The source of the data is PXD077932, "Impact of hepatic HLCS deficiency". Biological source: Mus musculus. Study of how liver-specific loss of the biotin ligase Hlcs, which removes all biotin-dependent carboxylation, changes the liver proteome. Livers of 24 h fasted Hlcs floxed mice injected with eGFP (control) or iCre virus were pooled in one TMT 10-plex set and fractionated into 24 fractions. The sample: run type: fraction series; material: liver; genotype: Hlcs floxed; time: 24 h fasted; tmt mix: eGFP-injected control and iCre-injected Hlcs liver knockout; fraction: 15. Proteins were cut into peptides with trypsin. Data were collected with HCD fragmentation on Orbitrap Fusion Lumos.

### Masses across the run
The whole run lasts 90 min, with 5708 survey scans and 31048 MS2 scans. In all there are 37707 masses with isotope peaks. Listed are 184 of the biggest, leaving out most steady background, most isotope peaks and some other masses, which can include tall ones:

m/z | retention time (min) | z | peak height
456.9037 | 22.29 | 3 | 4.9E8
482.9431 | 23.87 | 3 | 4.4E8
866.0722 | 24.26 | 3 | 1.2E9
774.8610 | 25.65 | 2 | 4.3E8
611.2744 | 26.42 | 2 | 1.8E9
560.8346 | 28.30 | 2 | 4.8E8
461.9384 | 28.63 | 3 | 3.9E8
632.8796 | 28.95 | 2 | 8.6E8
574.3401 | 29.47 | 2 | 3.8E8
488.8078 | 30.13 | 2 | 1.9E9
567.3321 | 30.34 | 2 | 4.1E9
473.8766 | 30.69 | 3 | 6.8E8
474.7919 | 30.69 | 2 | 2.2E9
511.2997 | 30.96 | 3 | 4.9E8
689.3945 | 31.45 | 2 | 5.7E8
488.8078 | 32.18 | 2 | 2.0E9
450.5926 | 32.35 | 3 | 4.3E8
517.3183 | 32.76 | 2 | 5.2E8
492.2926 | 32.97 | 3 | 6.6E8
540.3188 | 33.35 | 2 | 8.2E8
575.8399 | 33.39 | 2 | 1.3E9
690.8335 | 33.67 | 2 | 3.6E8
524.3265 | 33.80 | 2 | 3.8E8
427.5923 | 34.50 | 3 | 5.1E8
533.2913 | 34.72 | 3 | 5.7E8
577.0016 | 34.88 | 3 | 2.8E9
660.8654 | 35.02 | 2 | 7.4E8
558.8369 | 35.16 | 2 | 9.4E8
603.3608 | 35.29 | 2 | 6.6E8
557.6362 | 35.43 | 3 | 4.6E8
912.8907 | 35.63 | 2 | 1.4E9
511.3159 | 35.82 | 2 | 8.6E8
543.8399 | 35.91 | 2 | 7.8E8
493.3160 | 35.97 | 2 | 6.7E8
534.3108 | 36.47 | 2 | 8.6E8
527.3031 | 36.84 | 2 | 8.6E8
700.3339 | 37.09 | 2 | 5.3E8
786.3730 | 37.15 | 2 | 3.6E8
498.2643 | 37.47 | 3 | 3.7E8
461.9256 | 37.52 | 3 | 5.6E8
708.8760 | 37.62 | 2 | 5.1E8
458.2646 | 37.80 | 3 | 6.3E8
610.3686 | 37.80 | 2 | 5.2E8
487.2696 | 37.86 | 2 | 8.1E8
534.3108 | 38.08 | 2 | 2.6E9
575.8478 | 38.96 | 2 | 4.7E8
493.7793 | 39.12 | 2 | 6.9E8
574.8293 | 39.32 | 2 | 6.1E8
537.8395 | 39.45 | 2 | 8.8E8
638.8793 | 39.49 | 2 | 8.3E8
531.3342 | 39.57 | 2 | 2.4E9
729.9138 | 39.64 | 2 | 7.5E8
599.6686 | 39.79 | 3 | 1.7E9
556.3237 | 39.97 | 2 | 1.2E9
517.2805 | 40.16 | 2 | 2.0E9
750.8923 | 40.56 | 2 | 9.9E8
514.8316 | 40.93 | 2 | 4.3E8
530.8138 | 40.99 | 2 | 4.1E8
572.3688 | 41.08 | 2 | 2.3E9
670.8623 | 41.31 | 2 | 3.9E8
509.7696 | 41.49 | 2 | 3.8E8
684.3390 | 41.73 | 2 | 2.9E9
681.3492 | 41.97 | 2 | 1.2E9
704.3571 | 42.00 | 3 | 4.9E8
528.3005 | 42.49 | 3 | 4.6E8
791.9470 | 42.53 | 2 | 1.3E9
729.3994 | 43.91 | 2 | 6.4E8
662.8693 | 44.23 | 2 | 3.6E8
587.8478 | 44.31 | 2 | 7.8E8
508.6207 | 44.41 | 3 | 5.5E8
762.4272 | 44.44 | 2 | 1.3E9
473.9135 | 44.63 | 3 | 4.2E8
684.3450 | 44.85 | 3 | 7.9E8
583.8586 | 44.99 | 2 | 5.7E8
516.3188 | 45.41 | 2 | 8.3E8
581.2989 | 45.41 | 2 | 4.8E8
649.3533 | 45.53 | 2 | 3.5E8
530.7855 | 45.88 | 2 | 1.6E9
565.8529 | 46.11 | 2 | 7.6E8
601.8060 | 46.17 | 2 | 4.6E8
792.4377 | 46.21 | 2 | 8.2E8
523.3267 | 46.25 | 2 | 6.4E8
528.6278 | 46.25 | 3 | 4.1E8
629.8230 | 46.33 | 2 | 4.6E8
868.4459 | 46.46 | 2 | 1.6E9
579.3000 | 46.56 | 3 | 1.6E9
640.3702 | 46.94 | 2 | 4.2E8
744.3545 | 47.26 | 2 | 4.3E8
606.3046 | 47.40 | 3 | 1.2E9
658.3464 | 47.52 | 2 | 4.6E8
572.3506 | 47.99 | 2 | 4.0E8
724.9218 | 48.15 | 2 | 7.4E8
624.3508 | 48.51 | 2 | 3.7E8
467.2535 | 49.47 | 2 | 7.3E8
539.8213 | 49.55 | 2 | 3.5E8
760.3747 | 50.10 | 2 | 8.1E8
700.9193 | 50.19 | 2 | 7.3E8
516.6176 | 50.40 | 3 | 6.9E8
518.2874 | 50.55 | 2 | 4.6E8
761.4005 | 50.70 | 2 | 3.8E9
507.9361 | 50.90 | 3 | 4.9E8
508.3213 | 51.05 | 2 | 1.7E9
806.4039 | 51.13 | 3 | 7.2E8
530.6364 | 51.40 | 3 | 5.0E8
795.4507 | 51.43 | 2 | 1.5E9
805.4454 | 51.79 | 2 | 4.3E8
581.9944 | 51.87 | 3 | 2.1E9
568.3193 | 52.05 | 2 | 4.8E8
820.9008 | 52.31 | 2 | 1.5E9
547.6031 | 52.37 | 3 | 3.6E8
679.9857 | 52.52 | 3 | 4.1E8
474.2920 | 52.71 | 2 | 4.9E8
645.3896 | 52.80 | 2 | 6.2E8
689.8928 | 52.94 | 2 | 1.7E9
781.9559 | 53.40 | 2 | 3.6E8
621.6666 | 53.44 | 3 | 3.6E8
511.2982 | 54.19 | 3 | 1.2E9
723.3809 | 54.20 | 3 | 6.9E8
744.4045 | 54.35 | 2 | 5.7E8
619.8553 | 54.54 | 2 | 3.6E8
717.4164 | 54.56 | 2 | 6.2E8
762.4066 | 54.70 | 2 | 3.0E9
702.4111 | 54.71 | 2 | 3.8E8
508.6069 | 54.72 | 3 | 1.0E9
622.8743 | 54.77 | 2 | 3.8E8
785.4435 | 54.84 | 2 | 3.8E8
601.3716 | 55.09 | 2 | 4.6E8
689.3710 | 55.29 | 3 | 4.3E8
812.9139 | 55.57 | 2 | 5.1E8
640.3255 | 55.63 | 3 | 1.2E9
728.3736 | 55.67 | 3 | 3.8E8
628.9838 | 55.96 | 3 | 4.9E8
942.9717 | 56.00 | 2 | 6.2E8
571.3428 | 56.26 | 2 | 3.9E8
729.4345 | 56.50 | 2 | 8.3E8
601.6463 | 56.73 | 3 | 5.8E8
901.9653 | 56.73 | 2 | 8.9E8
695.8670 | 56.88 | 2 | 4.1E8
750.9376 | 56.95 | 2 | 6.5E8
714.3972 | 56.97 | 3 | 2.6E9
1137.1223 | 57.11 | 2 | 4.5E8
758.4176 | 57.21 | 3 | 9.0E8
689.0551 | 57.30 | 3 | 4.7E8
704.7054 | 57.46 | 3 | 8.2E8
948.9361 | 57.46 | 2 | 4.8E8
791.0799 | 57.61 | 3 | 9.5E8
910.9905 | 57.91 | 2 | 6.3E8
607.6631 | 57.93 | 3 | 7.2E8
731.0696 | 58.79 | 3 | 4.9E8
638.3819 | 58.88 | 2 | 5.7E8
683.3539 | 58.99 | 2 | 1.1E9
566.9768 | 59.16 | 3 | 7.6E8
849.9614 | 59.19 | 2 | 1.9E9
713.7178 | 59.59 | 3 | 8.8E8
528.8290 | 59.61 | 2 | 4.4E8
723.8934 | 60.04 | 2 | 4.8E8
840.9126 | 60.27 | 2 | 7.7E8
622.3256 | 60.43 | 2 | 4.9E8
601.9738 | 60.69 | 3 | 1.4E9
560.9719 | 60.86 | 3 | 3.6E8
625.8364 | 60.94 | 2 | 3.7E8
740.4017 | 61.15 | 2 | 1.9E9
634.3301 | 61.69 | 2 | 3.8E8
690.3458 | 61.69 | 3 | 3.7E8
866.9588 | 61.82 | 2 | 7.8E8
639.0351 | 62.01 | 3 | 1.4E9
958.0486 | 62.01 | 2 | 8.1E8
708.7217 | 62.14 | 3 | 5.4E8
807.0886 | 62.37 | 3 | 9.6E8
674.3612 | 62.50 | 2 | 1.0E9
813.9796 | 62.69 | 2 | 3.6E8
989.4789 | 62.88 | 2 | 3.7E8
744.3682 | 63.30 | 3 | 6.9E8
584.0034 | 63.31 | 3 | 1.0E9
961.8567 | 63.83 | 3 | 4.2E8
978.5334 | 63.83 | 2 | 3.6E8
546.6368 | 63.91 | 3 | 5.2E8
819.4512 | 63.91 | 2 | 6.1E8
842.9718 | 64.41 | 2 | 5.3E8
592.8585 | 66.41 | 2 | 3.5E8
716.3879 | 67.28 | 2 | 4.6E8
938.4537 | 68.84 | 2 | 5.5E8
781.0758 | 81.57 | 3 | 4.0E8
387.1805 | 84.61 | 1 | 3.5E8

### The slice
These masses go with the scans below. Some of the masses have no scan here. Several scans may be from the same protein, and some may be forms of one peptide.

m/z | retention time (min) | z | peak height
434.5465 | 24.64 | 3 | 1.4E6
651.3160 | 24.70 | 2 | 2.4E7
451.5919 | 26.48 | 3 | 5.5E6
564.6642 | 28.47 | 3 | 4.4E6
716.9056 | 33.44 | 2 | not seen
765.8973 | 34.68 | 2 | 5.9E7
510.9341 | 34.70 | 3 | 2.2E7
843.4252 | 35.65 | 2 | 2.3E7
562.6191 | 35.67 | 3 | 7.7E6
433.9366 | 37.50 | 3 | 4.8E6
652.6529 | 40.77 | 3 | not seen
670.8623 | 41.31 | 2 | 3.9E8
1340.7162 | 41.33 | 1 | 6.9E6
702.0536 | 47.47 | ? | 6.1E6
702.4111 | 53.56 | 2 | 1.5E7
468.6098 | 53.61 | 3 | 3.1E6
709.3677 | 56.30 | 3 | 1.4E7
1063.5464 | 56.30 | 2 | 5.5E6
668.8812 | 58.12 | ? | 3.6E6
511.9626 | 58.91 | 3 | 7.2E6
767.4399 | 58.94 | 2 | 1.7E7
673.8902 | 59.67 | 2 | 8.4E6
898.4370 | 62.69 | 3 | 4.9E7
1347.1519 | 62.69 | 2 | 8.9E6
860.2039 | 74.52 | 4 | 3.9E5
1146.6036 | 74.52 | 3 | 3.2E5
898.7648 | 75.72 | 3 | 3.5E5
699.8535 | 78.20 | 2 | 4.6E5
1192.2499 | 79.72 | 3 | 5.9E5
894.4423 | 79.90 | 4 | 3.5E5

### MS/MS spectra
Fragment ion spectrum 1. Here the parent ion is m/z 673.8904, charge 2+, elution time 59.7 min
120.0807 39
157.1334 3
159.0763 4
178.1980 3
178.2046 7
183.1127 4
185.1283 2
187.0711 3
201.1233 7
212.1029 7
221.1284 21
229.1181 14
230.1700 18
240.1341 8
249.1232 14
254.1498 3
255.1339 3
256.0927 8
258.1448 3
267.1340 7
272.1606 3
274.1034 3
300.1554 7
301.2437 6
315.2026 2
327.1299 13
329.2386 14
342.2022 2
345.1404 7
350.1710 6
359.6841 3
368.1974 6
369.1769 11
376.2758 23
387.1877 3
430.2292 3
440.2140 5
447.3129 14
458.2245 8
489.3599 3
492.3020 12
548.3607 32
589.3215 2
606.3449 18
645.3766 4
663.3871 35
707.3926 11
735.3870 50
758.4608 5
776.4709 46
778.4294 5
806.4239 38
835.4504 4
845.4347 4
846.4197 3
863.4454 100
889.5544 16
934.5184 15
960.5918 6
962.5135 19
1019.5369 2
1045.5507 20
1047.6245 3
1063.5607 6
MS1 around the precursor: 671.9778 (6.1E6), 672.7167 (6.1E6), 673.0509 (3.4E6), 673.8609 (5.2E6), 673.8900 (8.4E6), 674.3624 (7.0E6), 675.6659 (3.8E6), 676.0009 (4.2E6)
Peptide matches:
1) LDASAILDTAK[TMT6plex] (confidence 99%)
Peaks accounted for:
a2 201.1233
b2 229.1181
tag ion 230.1700
internal-DAS-H2O 256.0927
a3 272.1606
internal-DAS 274.1034
b3 300.1554
internal-ILD 342.2022
internal-DASA 345.1404
b4-H2O 369.1769
y1 376.2758
b4 387.1877
a5 430.2292
b5-H2O 440.2140
y2 447.3129
b5 458.2245
y3 548.3607
y4-H2O 645.3766
y4 663.3871
y5-H2O 758.4608
y5 776.4709
y6 889.5544
y7 960.5918
y8 1047.6245

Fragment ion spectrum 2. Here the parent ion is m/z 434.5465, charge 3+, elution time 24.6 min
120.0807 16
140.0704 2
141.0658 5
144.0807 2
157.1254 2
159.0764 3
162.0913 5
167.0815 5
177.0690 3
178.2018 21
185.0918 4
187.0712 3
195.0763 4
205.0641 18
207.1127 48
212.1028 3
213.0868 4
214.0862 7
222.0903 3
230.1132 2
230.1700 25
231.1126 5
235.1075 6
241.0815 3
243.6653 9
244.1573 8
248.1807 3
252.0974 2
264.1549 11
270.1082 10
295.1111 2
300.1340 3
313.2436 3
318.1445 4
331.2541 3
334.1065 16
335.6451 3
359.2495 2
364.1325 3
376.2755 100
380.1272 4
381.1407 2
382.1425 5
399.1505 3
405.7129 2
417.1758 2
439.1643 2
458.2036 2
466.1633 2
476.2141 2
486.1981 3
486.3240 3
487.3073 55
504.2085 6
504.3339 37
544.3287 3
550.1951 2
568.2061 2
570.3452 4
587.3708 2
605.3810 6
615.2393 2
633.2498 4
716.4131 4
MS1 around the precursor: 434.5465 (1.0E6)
Peptide matches:
1) SFM[Oxidation]GEETQK[TMT6plex] (confidence 99%)
Peaks accounted for:
imm F 120.0807
internal-GE-CO 159.0764
internal-M[Oxidation]G-CO 177.0690
internal-GE 187.0712
internal-M[Oxidation]G 205.0641
a2 207.1127
internal-TQ-H2O 212.1028
internal-TQ 230.1132
tag ion 230.1700
b2 235.1075
y2-NH3 2+ 244.1573
internal-FM[Oxidation] 295.1111
b3-CH4SO 318.1445
internal-M[Oxidation]GE 334.1065
y1-NH3 359.2495
b3-H2O 364.1325
y1 376.2755
b3 382.1425
b4 439.1643
y2-H2O 486.3240
y2-NH3 487.3073
b5-CH4SO 504.2085
y2 504.3339
b5-H2O 550.1951
b5 568.2061
y3-H2O 587.3708
y3 605.3810
b6-CH4SO 633.2498
y4-H2O 716.4131

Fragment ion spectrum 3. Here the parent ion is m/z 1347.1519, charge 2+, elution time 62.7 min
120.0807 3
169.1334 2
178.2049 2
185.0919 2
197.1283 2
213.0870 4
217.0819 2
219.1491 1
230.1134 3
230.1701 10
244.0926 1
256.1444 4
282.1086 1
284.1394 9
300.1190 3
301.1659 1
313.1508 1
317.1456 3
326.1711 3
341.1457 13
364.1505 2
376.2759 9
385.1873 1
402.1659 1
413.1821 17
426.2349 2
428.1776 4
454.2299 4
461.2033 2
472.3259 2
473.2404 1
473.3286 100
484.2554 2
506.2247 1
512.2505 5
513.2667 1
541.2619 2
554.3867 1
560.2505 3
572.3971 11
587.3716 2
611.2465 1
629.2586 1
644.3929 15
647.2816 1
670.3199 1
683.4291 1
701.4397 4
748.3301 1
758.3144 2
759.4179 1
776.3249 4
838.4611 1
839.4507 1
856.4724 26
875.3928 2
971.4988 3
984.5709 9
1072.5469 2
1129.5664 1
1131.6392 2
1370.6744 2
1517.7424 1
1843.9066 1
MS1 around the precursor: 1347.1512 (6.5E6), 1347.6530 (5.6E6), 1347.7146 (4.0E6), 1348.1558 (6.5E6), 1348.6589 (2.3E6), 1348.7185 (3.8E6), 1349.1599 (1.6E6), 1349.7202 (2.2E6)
Peptide matches:
1) FVSPDQLPVEFGGTM[Oxidation]TDPDGNPK[TMT6plex] (confidence 85%)
Peaks accounted for:
imm F 120.0807
internal-PV-CO 169.1334
internal-SP 185.0919
internal-PV 197.1283
internal-PD 213.0870
internal-TD 217.0819
a2 219.1491
tag ion 230.1701
internal-DQ 244.0926
internal-SPD-H2O 282.1086
internal-SPD 300.1190
internal-PVE 326.1711
internal-PDQ 341.1457
y1 376.2759
internal-SPDQ 428.1776
internal-PDQL 454.2299
internal-PVEF 473.2404
y2 473.3286
y3 587.3716
y4 644.3929
y5 759.4179
y6-H2O 838.4611
y6-NH3 839.4507
y6 856.4724
y7 971.4988
y8 1072.5469
y12-CH4SO 1370.6744
y13-CH4SO 1517.7424

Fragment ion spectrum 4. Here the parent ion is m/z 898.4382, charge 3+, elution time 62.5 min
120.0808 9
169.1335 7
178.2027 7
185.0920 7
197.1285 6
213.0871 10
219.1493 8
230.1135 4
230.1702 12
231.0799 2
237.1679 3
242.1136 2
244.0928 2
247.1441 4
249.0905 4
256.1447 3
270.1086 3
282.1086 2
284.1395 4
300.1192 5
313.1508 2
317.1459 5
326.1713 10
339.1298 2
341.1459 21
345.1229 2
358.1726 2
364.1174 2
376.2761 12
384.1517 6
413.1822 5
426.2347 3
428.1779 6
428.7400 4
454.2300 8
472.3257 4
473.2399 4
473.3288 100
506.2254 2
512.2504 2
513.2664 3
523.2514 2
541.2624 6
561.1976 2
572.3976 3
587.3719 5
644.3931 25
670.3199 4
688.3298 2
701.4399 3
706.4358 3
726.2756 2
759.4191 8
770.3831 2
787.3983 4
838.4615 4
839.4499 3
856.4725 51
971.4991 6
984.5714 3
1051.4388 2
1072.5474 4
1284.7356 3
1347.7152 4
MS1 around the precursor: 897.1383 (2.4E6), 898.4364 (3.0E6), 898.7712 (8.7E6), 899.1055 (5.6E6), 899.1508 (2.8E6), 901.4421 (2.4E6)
Same neutral mass as scan 3, in a different charge state and at about the same time. The peaks in common include scan 3's y1, y2, y3, y4, y5, y6, y7 and y8.
Peptide matches:
1) FVSPDQLPVEFGGTM[Oxidation]TDPDGNPK[TMT6plex] (confidence 85%)
Peaks accounted for:
imm F 120.0808
internal-PV-CO 169.1335
internal-SP 185.0920
internal-PV 197.1285
internal-PD 213.0871
a2 219.1493
tag ion 230.1702
internal-TM[Oxidation]-H2O 231.0799
y2 2+ 237.1679
internal-DQ 244.0928
b2 247.1441
internal-TM[Oxidation] 249.0905
internal-PDG 270.1086
internal-SPD-H2O 282.1086
internal-SPD 300.1192
internal-PVE 326.1713
internal-PDQ 341.1459
internal-M[Oxidation]TD 364.1174
y1 376.2761
internal-PDGN 384.1517
internal-SPDQ 428.1779
y6 2+ 428.7400
internal-PDQL 454.2300
internal-PVEF 473.2399
y2 473.3288
y3 587.3719
y4 644.3931
y5 759.4191
b7 787.3983
y6-H2O 838.4615
y6-NH3 839.4499
y6 856.4725
y7 971.4991
y8 1072.5474

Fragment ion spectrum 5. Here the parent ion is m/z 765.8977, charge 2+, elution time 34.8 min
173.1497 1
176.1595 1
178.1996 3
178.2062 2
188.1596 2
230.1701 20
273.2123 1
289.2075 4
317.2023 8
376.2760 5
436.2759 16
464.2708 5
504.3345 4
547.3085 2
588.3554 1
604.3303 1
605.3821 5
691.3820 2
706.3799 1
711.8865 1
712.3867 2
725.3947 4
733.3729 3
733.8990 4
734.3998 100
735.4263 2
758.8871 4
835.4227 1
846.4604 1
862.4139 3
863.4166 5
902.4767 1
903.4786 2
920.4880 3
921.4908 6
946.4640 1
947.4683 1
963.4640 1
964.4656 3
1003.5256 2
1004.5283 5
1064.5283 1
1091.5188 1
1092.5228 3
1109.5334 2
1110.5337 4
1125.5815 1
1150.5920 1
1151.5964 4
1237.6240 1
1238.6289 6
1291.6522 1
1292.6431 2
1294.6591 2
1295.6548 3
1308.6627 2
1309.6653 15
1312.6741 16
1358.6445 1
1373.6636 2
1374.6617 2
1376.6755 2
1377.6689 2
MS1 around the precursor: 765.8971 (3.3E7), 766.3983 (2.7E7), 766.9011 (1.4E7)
Compared with scan 2, this peptide measures about 229.16 Da heavier. Shared peaks include scan 2's y1, y2 and y3. Shifted by that mass: that scan's b2 to 464.2708.
Peptide matches:
1) [TMT6plex]-SFM[Oxidation]GEETQK[TMT6plex] (confidence 99%)
Peaks accounted for:
tag ion 230.1701
a1 289.2075
b1 317.2023
y1 376.2760
a2 436.2759
b2 464.2708
y2 504.3345
b3-CH4SO 547.3085
y3-NH3 588.3554
b4-CH4SO 604.3303
y3 605.3821
b5-CH4SO 733.3729
precursor-CH4SO 2+ 733.8990
b6-CH4SO 862.4139
y6-H2O 902.4767
y6 920.4880
b7-CH4SO 963.4640
y7-CH4SO 1003.5256
b8-CH4SO 1091.5188
y8-CH4SO 1150.5920

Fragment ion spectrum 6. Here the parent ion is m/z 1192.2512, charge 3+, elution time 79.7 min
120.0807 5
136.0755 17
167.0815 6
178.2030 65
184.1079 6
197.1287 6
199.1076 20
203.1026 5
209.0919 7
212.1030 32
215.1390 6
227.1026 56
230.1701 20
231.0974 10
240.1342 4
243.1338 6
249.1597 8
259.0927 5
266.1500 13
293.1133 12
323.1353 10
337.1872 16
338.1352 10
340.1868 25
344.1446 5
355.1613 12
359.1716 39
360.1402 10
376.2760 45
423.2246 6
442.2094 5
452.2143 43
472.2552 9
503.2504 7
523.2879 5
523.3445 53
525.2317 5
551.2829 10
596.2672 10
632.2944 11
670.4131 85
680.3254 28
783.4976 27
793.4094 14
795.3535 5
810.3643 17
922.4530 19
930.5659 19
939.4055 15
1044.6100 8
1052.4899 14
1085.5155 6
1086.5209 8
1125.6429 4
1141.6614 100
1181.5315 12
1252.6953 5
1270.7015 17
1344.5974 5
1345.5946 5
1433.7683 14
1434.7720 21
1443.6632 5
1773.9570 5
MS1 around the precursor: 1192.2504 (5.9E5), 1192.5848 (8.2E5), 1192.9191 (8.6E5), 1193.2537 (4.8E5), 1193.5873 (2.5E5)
Peptide matches:
1) GSDPPAADVEIEYVTEEPEIYEPNFIFFK[TMT6plex] (confidence 99%)
Peaks accounted for:
imm F 120.0807
imm Y 136.0755
internal-PN-CO 184.1079
internal-EP-CO 199.1076
internal-TE-CO 203.1026
internal-EP-H2O 209.0919
internal-PN 212.1030
internal-EI-CO 215.1390
internal-EP 227.1026
tag ion 230.1701
internal-TE 231.0974
internal-PAA 240.1342
internal-EI 243.1338
internal-EE 259.0927
internal-PPA 266.1500
internal-EY 293.1133
internal-PPAA 337.1872
internal-PEI 340.1868
internal-DVE 344.1446
internal-PAAD 355.1613
internal-PNF 359.1716
internal-TEE 360.1402
y1 376.2760
internal-PPAAD 452.2143
internal-PNFI 472.2552
internal-PEIY 503.2504
y2 523.3445
b6 525.2317
internal-PPAADV 551.2829
b7 596.2672
internal-PEIYE 632.2944
y3 670.4131
y4 783.4976
b9 810.3643
y5 930.5659
b10 939.4055
y6 1044.6100
b11 1052.4899
y7 1141.6614
b12 1181.5315
y8-H2O 1252.6953
y8 1270.7015
b13 1344.5974
b13 M+1 1345.5946
y9 1433.7683
y9 M+1 1434.7720
b14 1443.6632

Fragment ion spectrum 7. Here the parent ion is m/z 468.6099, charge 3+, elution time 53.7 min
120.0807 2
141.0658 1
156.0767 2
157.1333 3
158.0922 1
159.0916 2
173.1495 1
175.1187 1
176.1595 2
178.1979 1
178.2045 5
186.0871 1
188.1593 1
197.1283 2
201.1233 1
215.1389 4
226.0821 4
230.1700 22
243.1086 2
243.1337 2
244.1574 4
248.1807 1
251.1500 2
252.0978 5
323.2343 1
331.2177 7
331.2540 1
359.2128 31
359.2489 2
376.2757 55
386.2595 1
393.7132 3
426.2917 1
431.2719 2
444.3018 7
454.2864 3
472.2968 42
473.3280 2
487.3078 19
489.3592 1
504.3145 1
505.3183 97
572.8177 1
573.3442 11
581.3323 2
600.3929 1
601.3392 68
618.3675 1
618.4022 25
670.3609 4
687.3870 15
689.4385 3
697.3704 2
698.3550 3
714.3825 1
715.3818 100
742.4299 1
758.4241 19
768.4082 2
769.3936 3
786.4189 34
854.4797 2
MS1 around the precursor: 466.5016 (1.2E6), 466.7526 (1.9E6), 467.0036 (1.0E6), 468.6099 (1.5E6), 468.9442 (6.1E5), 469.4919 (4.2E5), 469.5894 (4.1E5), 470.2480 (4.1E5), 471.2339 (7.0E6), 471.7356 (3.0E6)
Peptide matches:
1) [TMT6plex]-ELENALEK[TMT6plex] (confidence 99%)
Peaks accounted for:
internal-NA-CO 158.0922
internal-NA 186.0871
internal-LE-CO 215.1389
tag ion 230.1700
internal-LE 243.1337
y2-H2O 2+ 244.1574
a1 331.2177
b1 359.2128
y1-NH3 359.2489
y1 376.2757
a2 444.3018
b2-H2O 454.2864
b2 472.2968
y2-H2O 487.3078
y2 505.3183
a3 573.3442
y3-H2O 600.3929
b3 601.3392
y3 618.4022
a4 687.3870
y4 689.4385
b4-H2O 697.3704
b4-NH3 698.3550
b4 715.3818
a5 758.4241
b5-H2O 768.4082
b5-NH3 769.3936
b5 786.4189

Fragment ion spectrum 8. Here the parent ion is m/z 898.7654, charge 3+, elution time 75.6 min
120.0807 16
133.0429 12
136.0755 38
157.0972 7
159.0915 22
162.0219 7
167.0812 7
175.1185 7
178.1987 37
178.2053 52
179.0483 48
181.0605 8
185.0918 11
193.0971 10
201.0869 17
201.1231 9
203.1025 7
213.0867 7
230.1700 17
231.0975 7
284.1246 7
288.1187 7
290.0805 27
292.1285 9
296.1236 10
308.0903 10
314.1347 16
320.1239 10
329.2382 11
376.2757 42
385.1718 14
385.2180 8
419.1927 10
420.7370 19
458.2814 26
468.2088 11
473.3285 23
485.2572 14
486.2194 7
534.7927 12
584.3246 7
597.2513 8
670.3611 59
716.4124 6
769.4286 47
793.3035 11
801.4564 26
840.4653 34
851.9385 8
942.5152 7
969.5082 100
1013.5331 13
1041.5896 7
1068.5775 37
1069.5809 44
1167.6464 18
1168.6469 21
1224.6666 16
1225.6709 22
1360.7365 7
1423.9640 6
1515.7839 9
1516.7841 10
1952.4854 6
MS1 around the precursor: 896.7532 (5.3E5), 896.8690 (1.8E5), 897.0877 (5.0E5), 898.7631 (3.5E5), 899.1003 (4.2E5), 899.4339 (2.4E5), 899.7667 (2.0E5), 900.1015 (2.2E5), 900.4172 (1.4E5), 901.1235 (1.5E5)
Peptide matches:
1) [TMT6plex]-VEPDVAEVVGYQWLSPSEATEC[Carbamidomethyl] (confidence 99%)
Peaks accounted for:
imm C(cam) 133.0429
imm Y 136.0755
internal-VG 157.0972
imm W 159.0915
internal-SP-H2O 167.0812
y1 179.0483
internal-SP 185.0918
internal-AE 201.0869
internal-LS 201.1231
internal-TE-CO 203.1025
internal-PD 213.0867
tag ion 230.1700
internal-TE 231.0975
internal-SEA 288.1187
y2-H2O 290.0805
internal-YQ 292.1285
internal-PSE-H2O 296.1236
y2 308.0903
internal-PSE 314.1347
b1 329.2382
internal-PSEA 385.1718
b2 458.2814
internal-PSEAT 486.2194
b4 670.3611
b5 769.4286
y7 793.3035
b6 840.4653
b7 969.5082
b8 1068.5775
b8 M+1 1069.5809
b9 1167.6464
b9 M+1 1168.6469
b10 1224.6666
b10 M+1 1225.6709
b12 1515.7839
b12 M+1 1516.7841

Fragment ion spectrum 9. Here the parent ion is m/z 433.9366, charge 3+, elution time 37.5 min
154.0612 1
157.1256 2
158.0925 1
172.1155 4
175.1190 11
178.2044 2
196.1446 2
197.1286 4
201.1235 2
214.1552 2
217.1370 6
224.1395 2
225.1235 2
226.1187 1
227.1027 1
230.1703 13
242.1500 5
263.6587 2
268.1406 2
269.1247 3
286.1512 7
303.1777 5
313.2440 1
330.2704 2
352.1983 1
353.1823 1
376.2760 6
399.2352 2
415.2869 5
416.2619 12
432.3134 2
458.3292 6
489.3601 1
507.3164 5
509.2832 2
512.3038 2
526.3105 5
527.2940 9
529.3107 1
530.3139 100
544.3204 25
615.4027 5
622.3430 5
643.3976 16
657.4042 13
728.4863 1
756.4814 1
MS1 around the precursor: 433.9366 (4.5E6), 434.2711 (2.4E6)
Peptide matches:
1) K[TMT6plex]GDIIQLQR (confidence 95%)
Peaks accounted for:
y1-NH3 158.0925
y1 175.1190
internal-IQ-CO 214.1552
tag ion 230.1703
internal-IQ 242.1500
y2-NH3 286.1512
y2 303.1777
a1 330.2704
y3-NH3 399.2352
b2 415.2869
y3 416.2619
b3-H2O 512.3038
y4-H2O 526.3105
y4-NH3 527.2940
b3 530.3139
y4 544.3204
a4 615.4027
b4 643.3976
y5 657.4042
a5 728.4863
b5 756.4814

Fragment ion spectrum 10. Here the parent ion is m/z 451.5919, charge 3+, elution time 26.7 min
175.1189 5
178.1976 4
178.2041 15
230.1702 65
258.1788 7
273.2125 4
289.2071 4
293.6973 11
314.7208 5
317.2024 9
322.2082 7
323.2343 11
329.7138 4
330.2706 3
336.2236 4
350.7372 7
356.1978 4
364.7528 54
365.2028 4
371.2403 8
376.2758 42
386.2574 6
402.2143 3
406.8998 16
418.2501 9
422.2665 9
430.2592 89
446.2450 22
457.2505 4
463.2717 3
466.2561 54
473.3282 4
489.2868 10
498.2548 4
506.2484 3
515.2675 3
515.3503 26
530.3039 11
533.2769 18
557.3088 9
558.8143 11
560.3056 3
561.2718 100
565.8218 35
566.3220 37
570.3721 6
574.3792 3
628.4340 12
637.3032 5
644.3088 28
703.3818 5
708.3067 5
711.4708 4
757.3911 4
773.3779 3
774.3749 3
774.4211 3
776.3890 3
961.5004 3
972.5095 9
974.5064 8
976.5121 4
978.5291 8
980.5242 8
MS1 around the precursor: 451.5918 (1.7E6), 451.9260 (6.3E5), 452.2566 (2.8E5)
Peptide matches:
1) [TMT6plex]-SEDM[Oxidation]LRK[TMT6plex] (confidence 90%)
Peaks accounted for:
tag ion 230.1702
y2-NH3 2+ 258.1788
a1 289.2071
y3-NH3 2+ 314.7208
b1 317.2024
y3 2+ 323.2343
y1 376.2758
a2 418.2501
precursor-CH4SO 3+ 430.2592
b2 446.2450
y2-NH3 515.3503
a3 533.2769
b3 561.2718
y3-NH3 628.4340
b4-CH4SO 644.3088
b4 708.3067
b5-CH4SO 757.3911

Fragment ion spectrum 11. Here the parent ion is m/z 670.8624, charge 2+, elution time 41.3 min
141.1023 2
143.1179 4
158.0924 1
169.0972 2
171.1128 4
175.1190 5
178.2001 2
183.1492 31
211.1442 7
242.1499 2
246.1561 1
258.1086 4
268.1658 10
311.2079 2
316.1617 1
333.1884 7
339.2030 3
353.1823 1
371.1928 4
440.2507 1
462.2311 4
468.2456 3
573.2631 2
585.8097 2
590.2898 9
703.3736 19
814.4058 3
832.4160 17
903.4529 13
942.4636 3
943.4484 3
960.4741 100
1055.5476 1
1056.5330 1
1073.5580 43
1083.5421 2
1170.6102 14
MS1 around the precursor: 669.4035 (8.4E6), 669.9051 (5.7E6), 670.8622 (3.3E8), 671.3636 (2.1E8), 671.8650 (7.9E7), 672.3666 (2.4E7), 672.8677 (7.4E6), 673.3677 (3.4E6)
Peptide matches:
1) VAPLGAELQESAR (confidence 99%)
Peaks accounted for:
internal-AP-CO 141.1023
a2 143.1179
y1-NH3 158.0924
internal-AP 169.0972
b2 171.1128
y1 175.1190
internal-PL-CO 183.1492
internal-PL 211.1442
internal-LQ 242.1499
y2 246.1561
internal-QE 258.1086
b3 268.1658
y3-NH3 316.1617
y3 333.1884
internal-APLG 339.2030
internal-ELQ-H2O 353.1823
internal-ELQ 371.1928
y4 462.2311
internal-PLGAE 468.2456
y5-NH3 573.2631
y11 2+ 585.8097
y5 590.2898
y6 703.3736
y7-H2O 814.4058
y7 832.4160
y8 903.4529
y9-H2O 942.4636
y9-NH3 943.4484
y9 960.4741
y10-H2O 1055.5476
y10-NH3 1056.5330
y10 1073.5580
y11 1170.6102

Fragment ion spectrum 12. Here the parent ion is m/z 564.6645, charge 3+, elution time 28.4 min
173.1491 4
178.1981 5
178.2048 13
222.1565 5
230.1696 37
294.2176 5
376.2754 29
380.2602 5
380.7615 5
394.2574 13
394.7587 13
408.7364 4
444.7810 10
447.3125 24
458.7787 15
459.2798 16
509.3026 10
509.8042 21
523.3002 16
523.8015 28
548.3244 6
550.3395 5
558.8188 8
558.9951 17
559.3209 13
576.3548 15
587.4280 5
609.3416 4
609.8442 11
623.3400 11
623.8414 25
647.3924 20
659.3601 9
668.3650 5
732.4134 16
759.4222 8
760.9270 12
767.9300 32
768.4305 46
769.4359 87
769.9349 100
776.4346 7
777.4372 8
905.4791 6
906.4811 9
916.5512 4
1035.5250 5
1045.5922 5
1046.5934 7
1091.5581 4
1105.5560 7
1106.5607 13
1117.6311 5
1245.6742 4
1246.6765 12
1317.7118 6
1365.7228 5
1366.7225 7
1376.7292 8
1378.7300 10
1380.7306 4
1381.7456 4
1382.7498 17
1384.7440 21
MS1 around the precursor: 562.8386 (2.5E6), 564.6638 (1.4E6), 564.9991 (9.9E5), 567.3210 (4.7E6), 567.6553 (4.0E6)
Peptide matches:
1) [TMT6plex]-K[TMT6plex]AEEEAEAK[TMT6plex] (confidence 99%)
Peaks accounted for:
tag ion 230.1696
b1 2+ 294.2176
y1 376.2754
b3 2+ 394.2574
b3 2+ M+1 394.7587
y2 447.3125
b4 2+ 458.7787
b4 2+ M+1 459.2798
b5 2+ 523.3002
b6 2+ 558.8188
y3 576.3548
b1 587.4280
b7 2+ 623.3400
y4 647.3924
y5 776.4346
y6 905.4791
b4 916.5512
b5 1045.5922
y8 1105.5560
b7 1245.6742

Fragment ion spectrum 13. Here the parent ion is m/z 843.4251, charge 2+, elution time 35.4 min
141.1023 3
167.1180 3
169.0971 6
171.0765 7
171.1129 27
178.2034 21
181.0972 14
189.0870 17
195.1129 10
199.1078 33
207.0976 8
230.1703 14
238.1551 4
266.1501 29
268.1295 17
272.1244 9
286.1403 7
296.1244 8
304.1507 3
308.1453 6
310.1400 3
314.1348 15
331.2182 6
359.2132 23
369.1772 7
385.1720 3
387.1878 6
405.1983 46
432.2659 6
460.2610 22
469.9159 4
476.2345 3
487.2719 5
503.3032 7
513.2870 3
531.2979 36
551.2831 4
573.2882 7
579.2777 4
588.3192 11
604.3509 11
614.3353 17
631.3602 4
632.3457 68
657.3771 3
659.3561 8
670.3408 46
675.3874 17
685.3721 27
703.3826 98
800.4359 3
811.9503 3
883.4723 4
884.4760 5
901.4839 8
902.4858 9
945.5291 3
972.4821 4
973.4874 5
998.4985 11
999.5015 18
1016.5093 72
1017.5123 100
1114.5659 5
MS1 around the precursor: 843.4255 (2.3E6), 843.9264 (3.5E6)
Peptide matches:
1) [TMT6plex]-ETATAPTDPPAPTST (confidence 99%)
Peaks accounted for:
internal-AP-CO 141.1023
internal-PP-CO 167.1180
internal-AP 169.0971
internal-PT-CO 171.1129
internal-PT-H2O 181.0972
y2-H2O 189.0870
internal-PP 195.1129
internal-PT 199.1078
y2 207.0976
tag ion 230.1703
internal-PPA 266.1501
internal-PTS-H2O 268.1295
internal-PTS 286.1403
internal-PTD-H2O 296.1244
y3 308.1453
internal-DPP 310.1400
internal-PTD 314.1348
a1 331.2182
b1 359.2132
internal-APTD 385.1720
y4-H2O 387.1878
y4 405.1983
a2 432.2659
b2 460.2610
y5 476.2345
a3 503.3032
b3-H2O 513.2870
b3 531.2979
internal-PPAPTS 551.2831
y6 573.2882
internal-PTDPPA 579.2777
a4 604.3509
b4-H2O 614.3353
b4 632.3457
y7 670.3408
a5 675.3874
b5-H2O 685.3721
b5 703.3826
b6 800.4359
b7-H2O 883.4723
b7 901.4839
b7 M+1 902.4858
b8-H2O 998.4985
b8 1016.5093

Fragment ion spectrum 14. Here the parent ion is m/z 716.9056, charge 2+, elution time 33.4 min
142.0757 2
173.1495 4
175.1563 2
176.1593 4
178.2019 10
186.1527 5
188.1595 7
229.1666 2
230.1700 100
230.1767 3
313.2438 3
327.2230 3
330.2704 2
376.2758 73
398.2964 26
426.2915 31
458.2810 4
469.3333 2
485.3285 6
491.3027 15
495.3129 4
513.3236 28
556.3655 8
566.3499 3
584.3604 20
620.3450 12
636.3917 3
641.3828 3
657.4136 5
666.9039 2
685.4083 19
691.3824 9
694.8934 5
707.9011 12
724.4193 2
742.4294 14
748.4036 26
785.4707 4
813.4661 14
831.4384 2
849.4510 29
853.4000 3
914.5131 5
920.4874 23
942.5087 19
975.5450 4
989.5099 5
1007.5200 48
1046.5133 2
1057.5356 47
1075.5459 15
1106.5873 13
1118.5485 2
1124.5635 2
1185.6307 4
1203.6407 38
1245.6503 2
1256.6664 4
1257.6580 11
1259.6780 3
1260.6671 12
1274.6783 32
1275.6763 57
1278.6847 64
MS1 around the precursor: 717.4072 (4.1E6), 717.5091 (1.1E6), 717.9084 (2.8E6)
Peptide matches:
1) [TMT6plex]-PVSATGAEDK[TMT6plex] (confidence 99%)
Peaks accounted for:
tag ion 230.1700
b1 327.2230
y1 376.2758
a2 398.2964
b2 426.2915
a3 485.3285
y2 491.3027
b3-H2O 495.3129
b3 513.3236
a4 556.3655
b4-H2O 566.3499
b4 584.3604
y3 620.3450
a5 657.4136
b5 685.4083
y4 691.3824
precursor-H2O 2+ 707.9011
b6-H2O 724.4193
b6 742.4294
y5 748.4036
a7 785.4707
b7 813.4661
y6-H2O 831.4384
y6 849.4510
a8 914.5131
y7 920.4874
b8 942.5087
y8-H2O 989.5099
y8 1007.5200
b9 1057.5356
y9 1106.5873

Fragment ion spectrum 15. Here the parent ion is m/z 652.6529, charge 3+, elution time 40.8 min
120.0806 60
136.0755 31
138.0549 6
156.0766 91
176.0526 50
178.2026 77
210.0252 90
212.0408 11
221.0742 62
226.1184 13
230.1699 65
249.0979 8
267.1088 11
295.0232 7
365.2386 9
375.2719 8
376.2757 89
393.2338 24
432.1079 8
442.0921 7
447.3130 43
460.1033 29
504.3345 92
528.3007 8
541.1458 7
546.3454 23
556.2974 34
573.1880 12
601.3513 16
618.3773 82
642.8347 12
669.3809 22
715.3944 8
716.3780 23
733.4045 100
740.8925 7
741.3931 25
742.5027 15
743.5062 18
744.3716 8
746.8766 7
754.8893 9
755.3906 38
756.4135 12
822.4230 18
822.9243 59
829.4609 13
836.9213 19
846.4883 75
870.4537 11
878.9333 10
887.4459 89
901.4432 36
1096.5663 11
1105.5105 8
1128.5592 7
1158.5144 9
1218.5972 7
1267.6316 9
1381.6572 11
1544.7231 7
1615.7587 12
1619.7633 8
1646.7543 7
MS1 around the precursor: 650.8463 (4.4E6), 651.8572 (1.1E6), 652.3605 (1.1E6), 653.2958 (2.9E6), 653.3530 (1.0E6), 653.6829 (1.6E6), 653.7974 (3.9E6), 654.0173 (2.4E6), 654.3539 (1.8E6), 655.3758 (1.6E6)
Peptide matches:
1) [TMT6plex]-YYLSNQERPQYEH (confidence 90%)
Peaks accounted for:
imm Y 136.0755
y1 156.0766
tag ion 230.1699
y2-H2O 267.1088
a1 365.2386
b1 393.2338
a2 528.3007
b2 556.2974
b3 669.3809
b10 2+ 754.8893
b4 756.4135
b5 870.4537

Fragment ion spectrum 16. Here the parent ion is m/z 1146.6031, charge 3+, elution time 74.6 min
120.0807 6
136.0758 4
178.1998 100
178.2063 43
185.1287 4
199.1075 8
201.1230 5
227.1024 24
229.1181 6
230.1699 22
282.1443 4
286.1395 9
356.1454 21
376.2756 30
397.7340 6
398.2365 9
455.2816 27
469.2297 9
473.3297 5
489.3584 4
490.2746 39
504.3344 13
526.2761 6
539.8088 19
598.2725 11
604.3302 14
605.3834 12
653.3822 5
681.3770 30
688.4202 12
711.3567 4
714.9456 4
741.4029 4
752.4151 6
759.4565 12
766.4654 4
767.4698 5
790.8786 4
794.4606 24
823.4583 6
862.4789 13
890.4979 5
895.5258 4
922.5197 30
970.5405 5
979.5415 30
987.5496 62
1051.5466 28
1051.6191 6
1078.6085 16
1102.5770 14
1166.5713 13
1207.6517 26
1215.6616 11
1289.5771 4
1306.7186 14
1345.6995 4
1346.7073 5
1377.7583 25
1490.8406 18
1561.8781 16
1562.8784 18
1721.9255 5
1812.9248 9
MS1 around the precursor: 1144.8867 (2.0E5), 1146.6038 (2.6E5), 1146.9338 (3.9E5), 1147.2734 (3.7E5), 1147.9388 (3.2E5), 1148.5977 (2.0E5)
Peptide matches:
1) [TMT6plex]-GPAPELQGVEVALAPEELELDPMAM[Oxidation]TQK[TMT6plex] (confidence 99%)
Peaks accounted for:
tag ion 230.1699
internal-GVE 286.1395
internal-PEE 356.1454
y1 376.2756
internal-LQGV 398.2365
b3 455.2816
internal-PEEL 469.2297
y2 504.3344
y7 2+ 526.2761
internal-PEELE 598.2725
y3 605.3834
a5 653.3822
b5 681.3770
y4-CH4SO 688.4202
internal-PEELEL 711.3567
y4 752.4151
y5-CH4SO 759.4565
a6 766.4654
b6 794.4606
y5 823.4583
y6-CH4SO 890.4979
b7 922.5197
b8 979.5415
y7-CH4SO 987.5496
y7 1051.5466
b9 1078.6085
y8-CH4SO 1102.5770
y8 1166.5713
b10 1207.6517
y9-CH4SO 1215.6616
b11 1306.7186
b12 1377.7583
b13 1490.8406
b14 1561.8781
b14 M+1 1562.8784
y14-CH4SO 1812.9248

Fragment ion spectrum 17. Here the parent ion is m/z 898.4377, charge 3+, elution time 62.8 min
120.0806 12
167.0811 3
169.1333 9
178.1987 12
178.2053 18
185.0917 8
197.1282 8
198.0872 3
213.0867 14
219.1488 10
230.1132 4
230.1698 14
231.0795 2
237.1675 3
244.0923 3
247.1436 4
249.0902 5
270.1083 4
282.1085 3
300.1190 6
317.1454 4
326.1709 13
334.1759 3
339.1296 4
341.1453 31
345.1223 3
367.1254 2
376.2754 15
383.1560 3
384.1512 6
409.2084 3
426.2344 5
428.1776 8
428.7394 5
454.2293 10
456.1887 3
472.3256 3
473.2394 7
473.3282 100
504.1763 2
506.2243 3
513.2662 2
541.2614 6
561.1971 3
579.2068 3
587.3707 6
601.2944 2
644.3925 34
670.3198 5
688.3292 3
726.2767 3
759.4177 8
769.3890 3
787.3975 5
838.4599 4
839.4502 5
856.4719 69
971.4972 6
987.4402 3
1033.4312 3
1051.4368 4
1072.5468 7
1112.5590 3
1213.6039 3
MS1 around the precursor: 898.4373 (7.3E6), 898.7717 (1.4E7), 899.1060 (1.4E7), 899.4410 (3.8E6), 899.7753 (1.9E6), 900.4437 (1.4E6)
The same precursor as scan 4 and at about the same time. The peaks in common include that scan's y2 2+, y3, y4, y5, y6, y6 2+, y7 and y8.
Peptide matches:
1) FVSPDQLPVEFGGTM[Oxidation]TDPDGNPK[TMT6plex] (confidence 99%)
Peaks accounted for:
imm F 120.0806
internal-SP-H2O 167.0811
internal-PV-CO 169.1333
internal-SP 185.0917
internal-PV 197.1282
internal-PD 213.0867
a2 219.1488
tag ion 230.1698
internal-TM[Oxidation]-H2O 231.0795
y2 2+ 237.1675
internal-DQ 244.0923
b2 247.1436
internal-TM[Oxidation] 249.0902
internal-PDG 270.1083
internal-SPD-H2O 282.1085
internal-SPD 300.1190
internal-PVE 326.1709
b3 334.1759
internal-PDQ 341.1453
y1 376.2754
internal-PDGN 384.1512
internal-SPDQ 428.1776
y6 2+ 428.7394
internal-PDQL 454.2293
internal-PVEF 473.2394
y2 473.3282
y3 587.3707
y9-H2O 2+ 601.2944
y4 644.3925
y5 759.4177
b7-H2O 769.3890
b7 787.3975
y6-H2O 838.4599
y6-NH3 839.4502
y6 856.4719
y7 971.4972
y8 1072.5468
b10 1112.5590

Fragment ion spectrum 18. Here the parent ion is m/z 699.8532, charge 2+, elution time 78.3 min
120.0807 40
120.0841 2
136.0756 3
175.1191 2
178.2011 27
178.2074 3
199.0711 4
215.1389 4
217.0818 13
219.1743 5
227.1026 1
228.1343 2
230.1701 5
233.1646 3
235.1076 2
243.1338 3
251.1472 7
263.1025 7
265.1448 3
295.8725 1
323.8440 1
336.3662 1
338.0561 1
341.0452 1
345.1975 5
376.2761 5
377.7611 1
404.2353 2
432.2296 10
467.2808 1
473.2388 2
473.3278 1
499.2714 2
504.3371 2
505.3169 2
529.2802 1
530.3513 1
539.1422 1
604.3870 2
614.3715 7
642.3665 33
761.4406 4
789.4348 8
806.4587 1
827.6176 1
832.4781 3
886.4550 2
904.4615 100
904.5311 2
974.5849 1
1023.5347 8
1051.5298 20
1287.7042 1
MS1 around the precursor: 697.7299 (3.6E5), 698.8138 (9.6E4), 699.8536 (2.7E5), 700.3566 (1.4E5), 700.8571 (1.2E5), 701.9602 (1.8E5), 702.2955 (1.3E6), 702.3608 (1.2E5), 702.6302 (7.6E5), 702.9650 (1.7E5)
Peptide matches:
1) [TMT6plex]-DSPLFDFIES (confidence 99%)
Peaks accounted for:
imm F 120.0807
internal-IE-CO 215.1389
y2-H2O 217.0818
tag ion 230.1701
internal-FD-CO 235.1076
internal-IE 243.1338
internal-FD 263.1025
b1 345.1975
a2 404.2353
b2 432.2296
internal-PLFD 473.2388
b3 529.2802
a4 614.3715
b4 642.3665
a5 761.4406
b5 789.4348
b6-H2O 886.4550
b6 904.4615
a7 1023.5347
b7 1051.5298

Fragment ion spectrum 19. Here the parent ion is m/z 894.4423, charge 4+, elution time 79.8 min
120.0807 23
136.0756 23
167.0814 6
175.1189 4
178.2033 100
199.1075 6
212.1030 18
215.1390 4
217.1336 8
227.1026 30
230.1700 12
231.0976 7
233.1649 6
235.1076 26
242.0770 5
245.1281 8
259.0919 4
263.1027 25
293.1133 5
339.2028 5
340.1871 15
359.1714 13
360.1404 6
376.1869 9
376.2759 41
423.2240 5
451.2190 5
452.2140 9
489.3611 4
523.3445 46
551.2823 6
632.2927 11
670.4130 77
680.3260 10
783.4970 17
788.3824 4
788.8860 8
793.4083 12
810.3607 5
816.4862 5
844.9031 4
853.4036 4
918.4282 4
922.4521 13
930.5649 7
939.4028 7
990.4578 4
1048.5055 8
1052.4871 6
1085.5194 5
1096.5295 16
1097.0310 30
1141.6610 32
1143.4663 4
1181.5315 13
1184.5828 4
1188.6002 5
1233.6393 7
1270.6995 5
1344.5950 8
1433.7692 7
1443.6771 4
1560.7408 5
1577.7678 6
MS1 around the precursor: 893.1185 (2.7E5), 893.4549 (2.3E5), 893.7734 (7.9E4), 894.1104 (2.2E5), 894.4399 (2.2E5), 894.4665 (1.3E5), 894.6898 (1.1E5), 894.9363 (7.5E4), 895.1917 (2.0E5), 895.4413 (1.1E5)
Same neutral mass as scan 6, in a different charge state and at about the same time. Recurring here: scan 6's y1, y2, y3, y4, y5, y7, y8 and y9.
Peptide matches:
1) GSDPPAADVEIEYVTEEPEIYEPNFIFFK[TMT6plex] (confidence 99%)
Peaks accounted for:
imm F 120.0807
imm Y 136.0756
tag ion 230.1700
b3-H2O 242.0770
internal-PEI 340.1871
internal-PNF 359.1714
internal-TEE 360.1404
y1 376.2759
internal-PPAAD 452.2140
y2 523.3445
internal-PPAADV 551.2823
internal-PEIYE 632.2927
y3 670.4130
y4 783.4970
b9 810.3607
y5 930.5649
b10 939.4028
b11 1052.4871
y7 1141.6610
b12 1181.5315
y17-H2O 2+ 1188.6002
y8 1270.6995
b13 1344.5950
y9 1433.7692

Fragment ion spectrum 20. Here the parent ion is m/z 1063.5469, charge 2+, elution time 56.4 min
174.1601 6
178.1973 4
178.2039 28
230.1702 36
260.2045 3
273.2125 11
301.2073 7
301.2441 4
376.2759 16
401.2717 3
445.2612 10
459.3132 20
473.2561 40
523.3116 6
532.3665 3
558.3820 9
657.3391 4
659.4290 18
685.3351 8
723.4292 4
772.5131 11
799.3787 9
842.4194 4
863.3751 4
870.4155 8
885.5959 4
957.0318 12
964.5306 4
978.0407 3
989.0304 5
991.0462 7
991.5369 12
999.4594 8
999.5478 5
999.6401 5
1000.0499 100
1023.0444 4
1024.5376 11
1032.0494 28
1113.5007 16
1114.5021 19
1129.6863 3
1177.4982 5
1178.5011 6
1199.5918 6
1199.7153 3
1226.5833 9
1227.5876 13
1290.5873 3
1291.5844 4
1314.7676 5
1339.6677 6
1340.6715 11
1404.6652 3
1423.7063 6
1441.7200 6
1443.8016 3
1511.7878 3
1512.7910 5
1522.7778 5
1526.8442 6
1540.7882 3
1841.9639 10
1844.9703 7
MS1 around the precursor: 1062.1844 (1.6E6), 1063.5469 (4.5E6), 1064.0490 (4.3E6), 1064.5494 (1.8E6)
Peptide matches:
1) [TMT6plex]-AGDM[Oxidation]ENAENILTVM[Oxidation]K[TMT6plex] (confidence 99%)
Peaks accounted for:
tag ion 230.1702
a1 273.2125
b1 301.2073
y1 376.2759
a3 445.2612
y2-CH4SO 459.3132
b3 473.2561
y2 523.3116
y3-CH4SO 558.3820
y4-CH4SO 659.4290
b5-CH4SO 685.3351
y4 723.4292
y5-CH4SO 772.5131
b6-CH4SO 799.3787
b6 863.3751
b7-CH4SO 870.4155
y6-CH4SO 885.5959
b8-CH4SO 999.4594
y7-CH4SO 999.6401
b9-CH4SO 1113.5007
b9-CH4SO M+1 1114.5021
b9 1177.4982
b9 M+1 1178.5011
y9-CH4SO 1199.7153
b10-CH4SO 1226.5833
b10-CH4SO M+1 1227.5876
b10 1290.5873
b10 M+1 1291.5844
b11-CH4SO 1339.6677

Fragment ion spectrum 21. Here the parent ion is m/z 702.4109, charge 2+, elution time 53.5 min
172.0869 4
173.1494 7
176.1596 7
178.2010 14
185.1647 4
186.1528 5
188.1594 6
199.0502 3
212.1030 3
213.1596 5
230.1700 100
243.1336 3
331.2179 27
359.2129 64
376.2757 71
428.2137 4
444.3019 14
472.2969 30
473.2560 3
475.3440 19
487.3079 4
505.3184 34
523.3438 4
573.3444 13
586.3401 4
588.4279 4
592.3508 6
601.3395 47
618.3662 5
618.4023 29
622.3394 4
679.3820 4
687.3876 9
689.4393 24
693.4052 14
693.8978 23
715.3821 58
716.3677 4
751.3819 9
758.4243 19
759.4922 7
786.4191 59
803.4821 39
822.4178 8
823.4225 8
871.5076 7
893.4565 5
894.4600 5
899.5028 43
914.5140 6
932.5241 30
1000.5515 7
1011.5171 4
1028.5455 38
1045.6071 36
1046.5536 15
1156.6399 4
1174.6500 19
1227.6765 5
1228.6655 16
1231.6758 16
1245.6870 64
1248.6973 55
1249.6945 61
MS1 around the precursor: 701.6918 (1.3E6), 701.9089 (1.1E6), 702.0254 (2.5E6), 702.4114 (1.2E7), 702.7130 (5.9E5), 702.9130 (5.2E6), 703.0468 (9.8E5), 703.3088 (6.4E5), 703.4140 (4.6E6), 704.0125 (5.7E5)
The same neutral mass as scan 7, in a different charge state and at about the same time. Shared peaks include that scan's b2, b3, b4, b5, y1, y2, y3 and y4.
Peptide matches:
1) [TMT6plex]-ELENALEK[TMT6plex] (confidence 99%)
Peaks accounted for:
tag ion 230.1700
internal-LE 243.1336
a1 331.2179
b1 359.2129
y1 376.2757
internal-LENA 428.2137
a2 444.3019
b2 472.2969
y2-H2O 487.3079
y2 505.3184
a3 573.3444
b3 601.3395
y3 618.4023
a4 687.3876
y4 689.4393
precursor-H2O 2+ 693.4052
precursor-NH3 2+ 693.8978
b4 715.3821
a5 758.4243
b5 786.4191
y5 803.4821
a6 871.5076
b6 899.5028
y6-H2O 914.5140
y6 932.5241
a7 1000.5515
b7-NH3 1011.5171
b7 1028.5455
y7 1045.6071

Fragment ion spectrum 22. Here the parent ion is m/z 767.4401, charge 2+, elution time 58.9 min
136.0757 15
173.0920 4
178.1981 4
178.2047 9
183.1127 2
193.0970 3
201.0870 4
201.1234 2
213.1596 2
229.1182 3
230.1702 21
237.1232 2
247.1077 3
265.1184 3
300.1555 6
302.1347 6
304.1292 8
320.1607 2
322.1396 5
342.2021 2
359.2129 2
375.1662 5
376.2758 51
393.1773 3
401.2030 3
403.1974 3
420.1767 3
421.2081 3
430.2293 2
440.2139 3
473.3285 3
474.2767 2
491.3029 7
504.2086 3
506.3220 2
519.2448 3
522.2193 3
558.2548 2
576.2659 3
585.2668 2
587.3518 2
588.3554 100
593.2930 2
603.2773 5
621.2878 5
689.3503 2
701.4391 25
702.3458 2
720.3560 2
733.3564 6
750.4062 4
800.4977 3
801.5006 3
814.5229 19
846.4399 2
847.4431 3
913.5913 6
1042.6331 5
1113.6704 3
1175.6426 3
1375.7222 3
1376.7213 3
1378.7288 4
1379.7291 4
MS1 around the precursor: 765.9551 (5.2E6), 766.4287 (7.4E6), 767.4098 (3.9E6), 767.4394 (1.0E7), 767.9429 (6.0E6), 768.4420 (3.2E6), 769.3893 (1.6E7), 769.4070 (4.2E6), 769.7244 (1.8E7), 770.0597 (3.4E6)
Peptide matches:
1) VGYTAEVLLPDK[TMT6plex] (confidence 99%)
Peaks accounted for:
imm Y 136.0757
internal-TA 173.0920
internal-AE 201.0870
internal-EV-CO 201.1234
internal-VL 213.1596
internal-EV 229.1182
tag ion 230.1702
internal-YT-CO 237.1232
internal-YT-H2O 247.1077
internal-YT 265.1184
internal-AEV 300.1555
internal-TAE 302.1347
internal-GYT-H2O 304.1292
b3 320.1607
internal-GYT 322.1396
internal-EVL 342.2021
y1 376.2758
internal-GYTA 393.1773
internal-TAEV 401.2030
b4-H2O 403.1974
b4 421.2081
y2-NH3 474.2767
y2 491.3029
y3 588.3554
a6 593.2930
b6-H2O 603.2773
b6 621.2878
y4 701.4391
b7-H2O 702.3458
b7 720.3560
y5 814.5229
y6 913.5913
y7 1042.6331
y8 1113.6704

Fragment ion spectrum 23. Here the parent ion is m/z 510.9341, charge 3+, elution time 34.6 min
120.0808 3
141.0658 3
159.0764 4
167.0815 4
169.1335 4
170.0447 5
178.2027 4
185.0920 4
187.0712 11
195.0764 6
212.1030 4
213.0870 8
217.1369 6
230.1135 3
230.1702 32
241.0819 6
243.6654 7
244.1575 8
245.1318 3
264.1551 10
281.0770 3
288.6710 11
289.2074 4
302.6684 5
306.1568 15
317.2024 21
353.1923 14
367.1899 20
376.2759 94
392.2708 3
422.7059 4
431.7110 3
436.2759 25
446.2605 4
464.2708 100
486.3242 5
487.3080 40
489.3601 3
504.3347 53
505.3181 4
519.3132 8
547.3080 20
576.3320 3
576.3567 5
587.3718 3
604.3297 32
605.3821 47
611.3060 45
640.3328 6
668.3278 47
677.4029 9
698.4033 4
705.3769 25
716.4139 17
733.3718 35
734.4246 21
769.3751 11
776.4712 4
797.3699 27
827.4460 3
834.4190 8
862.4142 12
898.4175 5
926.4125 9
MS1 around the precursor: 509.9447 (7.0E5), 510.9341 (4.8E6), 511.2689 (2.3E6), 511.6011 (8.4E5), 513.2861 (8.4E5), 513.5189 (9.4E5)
The same neutral mass as scan 5, in a different charge state and at about the same time. Recurring here: that scan's b1, b2, y1, y2 and y3.
Peptide matches:
1) [TMT6plex]-SFM[Oxidation]GEETQK[TMT6plex] (confidence 99%)
Peaks accounted for:
imm F 120.0808
internal-GE-CO 159.0764
internal-GE 187.0712
internal-TQ-H2O 212.1030
internal-TQ 230.1135
tag ion 230.1702
y2-NH3 2+ 244.1575
a1 289.2074
b1 317.2024
y1 376.2759
a2 436.2759
b2-H2O 446.2605
b2 464.2708
y2-H2O 486.3242
y2-NH3 487.3080
y2 504.3347
b3-CH4SO 547.3080
y3-H2O 587.3718
b4-CH4SO 604.3297
y3 605.3821
b3 611.3060
a4 640.3328
b4 668.3278
y4-H2O 716.4139
b5-CH4SO 733.3718
y4 734.4246
a5 769.3751
b5 797.3699
b6-CH4SO 862.4142
a6 898.4175
b6 926.4125

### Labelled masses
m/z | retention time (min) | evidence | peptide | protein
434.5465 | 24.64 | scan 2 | SFM[Oxidation]GEETQK[TMT6plex] | Sec14l4
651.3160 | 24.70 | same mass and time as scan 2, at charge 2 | SFM[Oxidation]GEETQK[TMT6plex] | Sec14l4
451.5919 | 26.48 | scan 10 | [TMT6plex]-SEDM[Oxidation]LRK[TMT6plex] | Sec14l4
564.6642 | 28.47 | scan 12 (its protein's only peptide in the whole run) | [TMT6plex]-K[TMT6plex]AEEEAEAK[TMT6plex] | Ddx23 (rests on one peptide)
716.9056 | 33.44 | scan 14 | [TMT6plex]-PVSATGAEDK[TMT6plex] | Eprs1
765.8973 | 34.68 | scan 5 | [TMT6plex]-SFM[Oxidation]GEETQK[TMT6plex] | Sec14l4
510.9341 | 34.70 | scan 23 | [TMT6plex]-SFM[Oxidation]GEETQK[TMT6plex] | Sec14l4
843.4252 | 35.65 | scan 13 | [TMT6plex]-ETATAPTDPPAPTST | Clpp
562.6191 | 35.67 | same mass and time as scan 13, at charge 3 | [TMT6plex]-ETATAPTDPPAPTST | Clpp
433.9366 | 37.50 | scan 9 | K[TMT6plex]GDIIQLQR | Eprs1
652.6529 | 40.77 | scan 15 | [TMT6plex]-YYLSNQERPQYEH | Sec14l4
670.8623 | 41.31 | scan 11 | VAPLGAELQESAR | Apoa1
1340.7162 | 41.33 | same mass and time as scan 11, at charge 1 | VAPLGAELQESAR | Apoa1
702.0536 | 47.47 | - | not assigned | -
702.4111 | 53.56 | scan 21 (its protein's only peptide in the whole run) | [TMT6plex]-ELENALEK[TMT6plex] | Hmbs (rests on one peptide)
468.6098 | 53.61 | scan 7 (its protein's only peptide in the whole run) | [TMT6plex]-ELENALEK[TMT6plex] | Hmbs (rests on one peptide)
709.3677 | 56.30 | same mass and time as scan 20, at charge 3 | [TMT6plex]-AGDM[Oxidation]ENAENILTVM[Oxidation]K[TMT6plex] | Lrpprc
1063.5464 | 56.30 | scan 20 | [TMT6plex]-AGDM[Oxidation]ENAENILTVM[Oxidation]K[TMT6plex] | Lrpprc
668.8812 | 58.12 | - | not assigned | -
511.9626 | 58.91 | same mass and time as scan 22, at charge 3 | VGYTAEVLLPDK[TMT6plex] | Sec14l4
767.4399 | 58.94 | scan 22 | VGYTAEVLLPDK[TMT6plex] | Sec14l4
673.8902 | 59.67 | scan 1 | LDASAILDTAK[TMT6plex] | Lrpprc
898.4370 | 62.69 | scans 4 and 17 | FVSPDQLPVEFGGTM[Oxidation]TDPDGNPK[TMT6plex] | Sec14l4
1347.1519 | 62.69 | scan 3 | FVSPDQLPVEFGGTM[Oxidation]TDPDGNPK[TMT6plex] | Sec14l4
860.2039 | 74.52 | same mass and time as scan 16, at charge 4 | [TMT6plex]-GPAPELQGVEVALAPEELELDPMAM[Oxidation]TQK[TMT6plex] | Sf3b2
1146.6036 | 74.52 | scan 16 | [TMT6plex]-GPAPELQGVEVALAPEELELDPMAM[Oxidation]TQK[TMT6plex] | Sf3b2
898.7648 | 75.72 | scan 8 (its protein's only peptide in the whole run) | [TMT6plex]-VEPDVAEVVGYQWLSPSEATEC[Carbamidomethyl] | Nudt19 (rests on one peptide)
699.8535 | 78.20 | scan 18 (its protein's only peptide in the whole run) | [TMT6plex]-DSPLFDFIES | Copg1 (rests on one peptide)
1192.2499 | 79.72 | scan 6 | GSDPPAADVEIEYVTEEPEIYEPNFIFFK[TMT6plex] | Sf3b2
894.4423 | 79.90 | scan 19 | GSDPPAADVEIEYVTEEPEIYEPNFIFFK[TMT6plex] | Sf3b2

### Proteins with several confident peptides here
- Scans 1 and 20: 2 peptides of Leucine-rich PPR motif-containing protein, mitochondrial (Lrpprc, Q6PB66). These scans cover residues 244-258 and 739-749 of its 1392 residues.
- Scans 2, 3, 4, 5, 10, 15, 17, 22 and 23: 5 peptides of SEC14-like protein 4 (Sec14l4, Q8R0F9). These scans cover residues 52-58, 207-215, 231-253, 268-280 and 377-388 of its 403 residues.
- Scans 6, 16 and 19: 2 peptides of Splicing factor 3B subunit 2 (Sf3b2, Q3UJB0). These scans cover residues 342-370 and 799-826 of its 878 residues.
- Scans 9 and 14: 2 peptides of Bifunctional glutamate/proline--tRNA ligase (Eprs1, Q8CGC7). These scans cover residues 666-674 and 952-961 of its 1512 residues.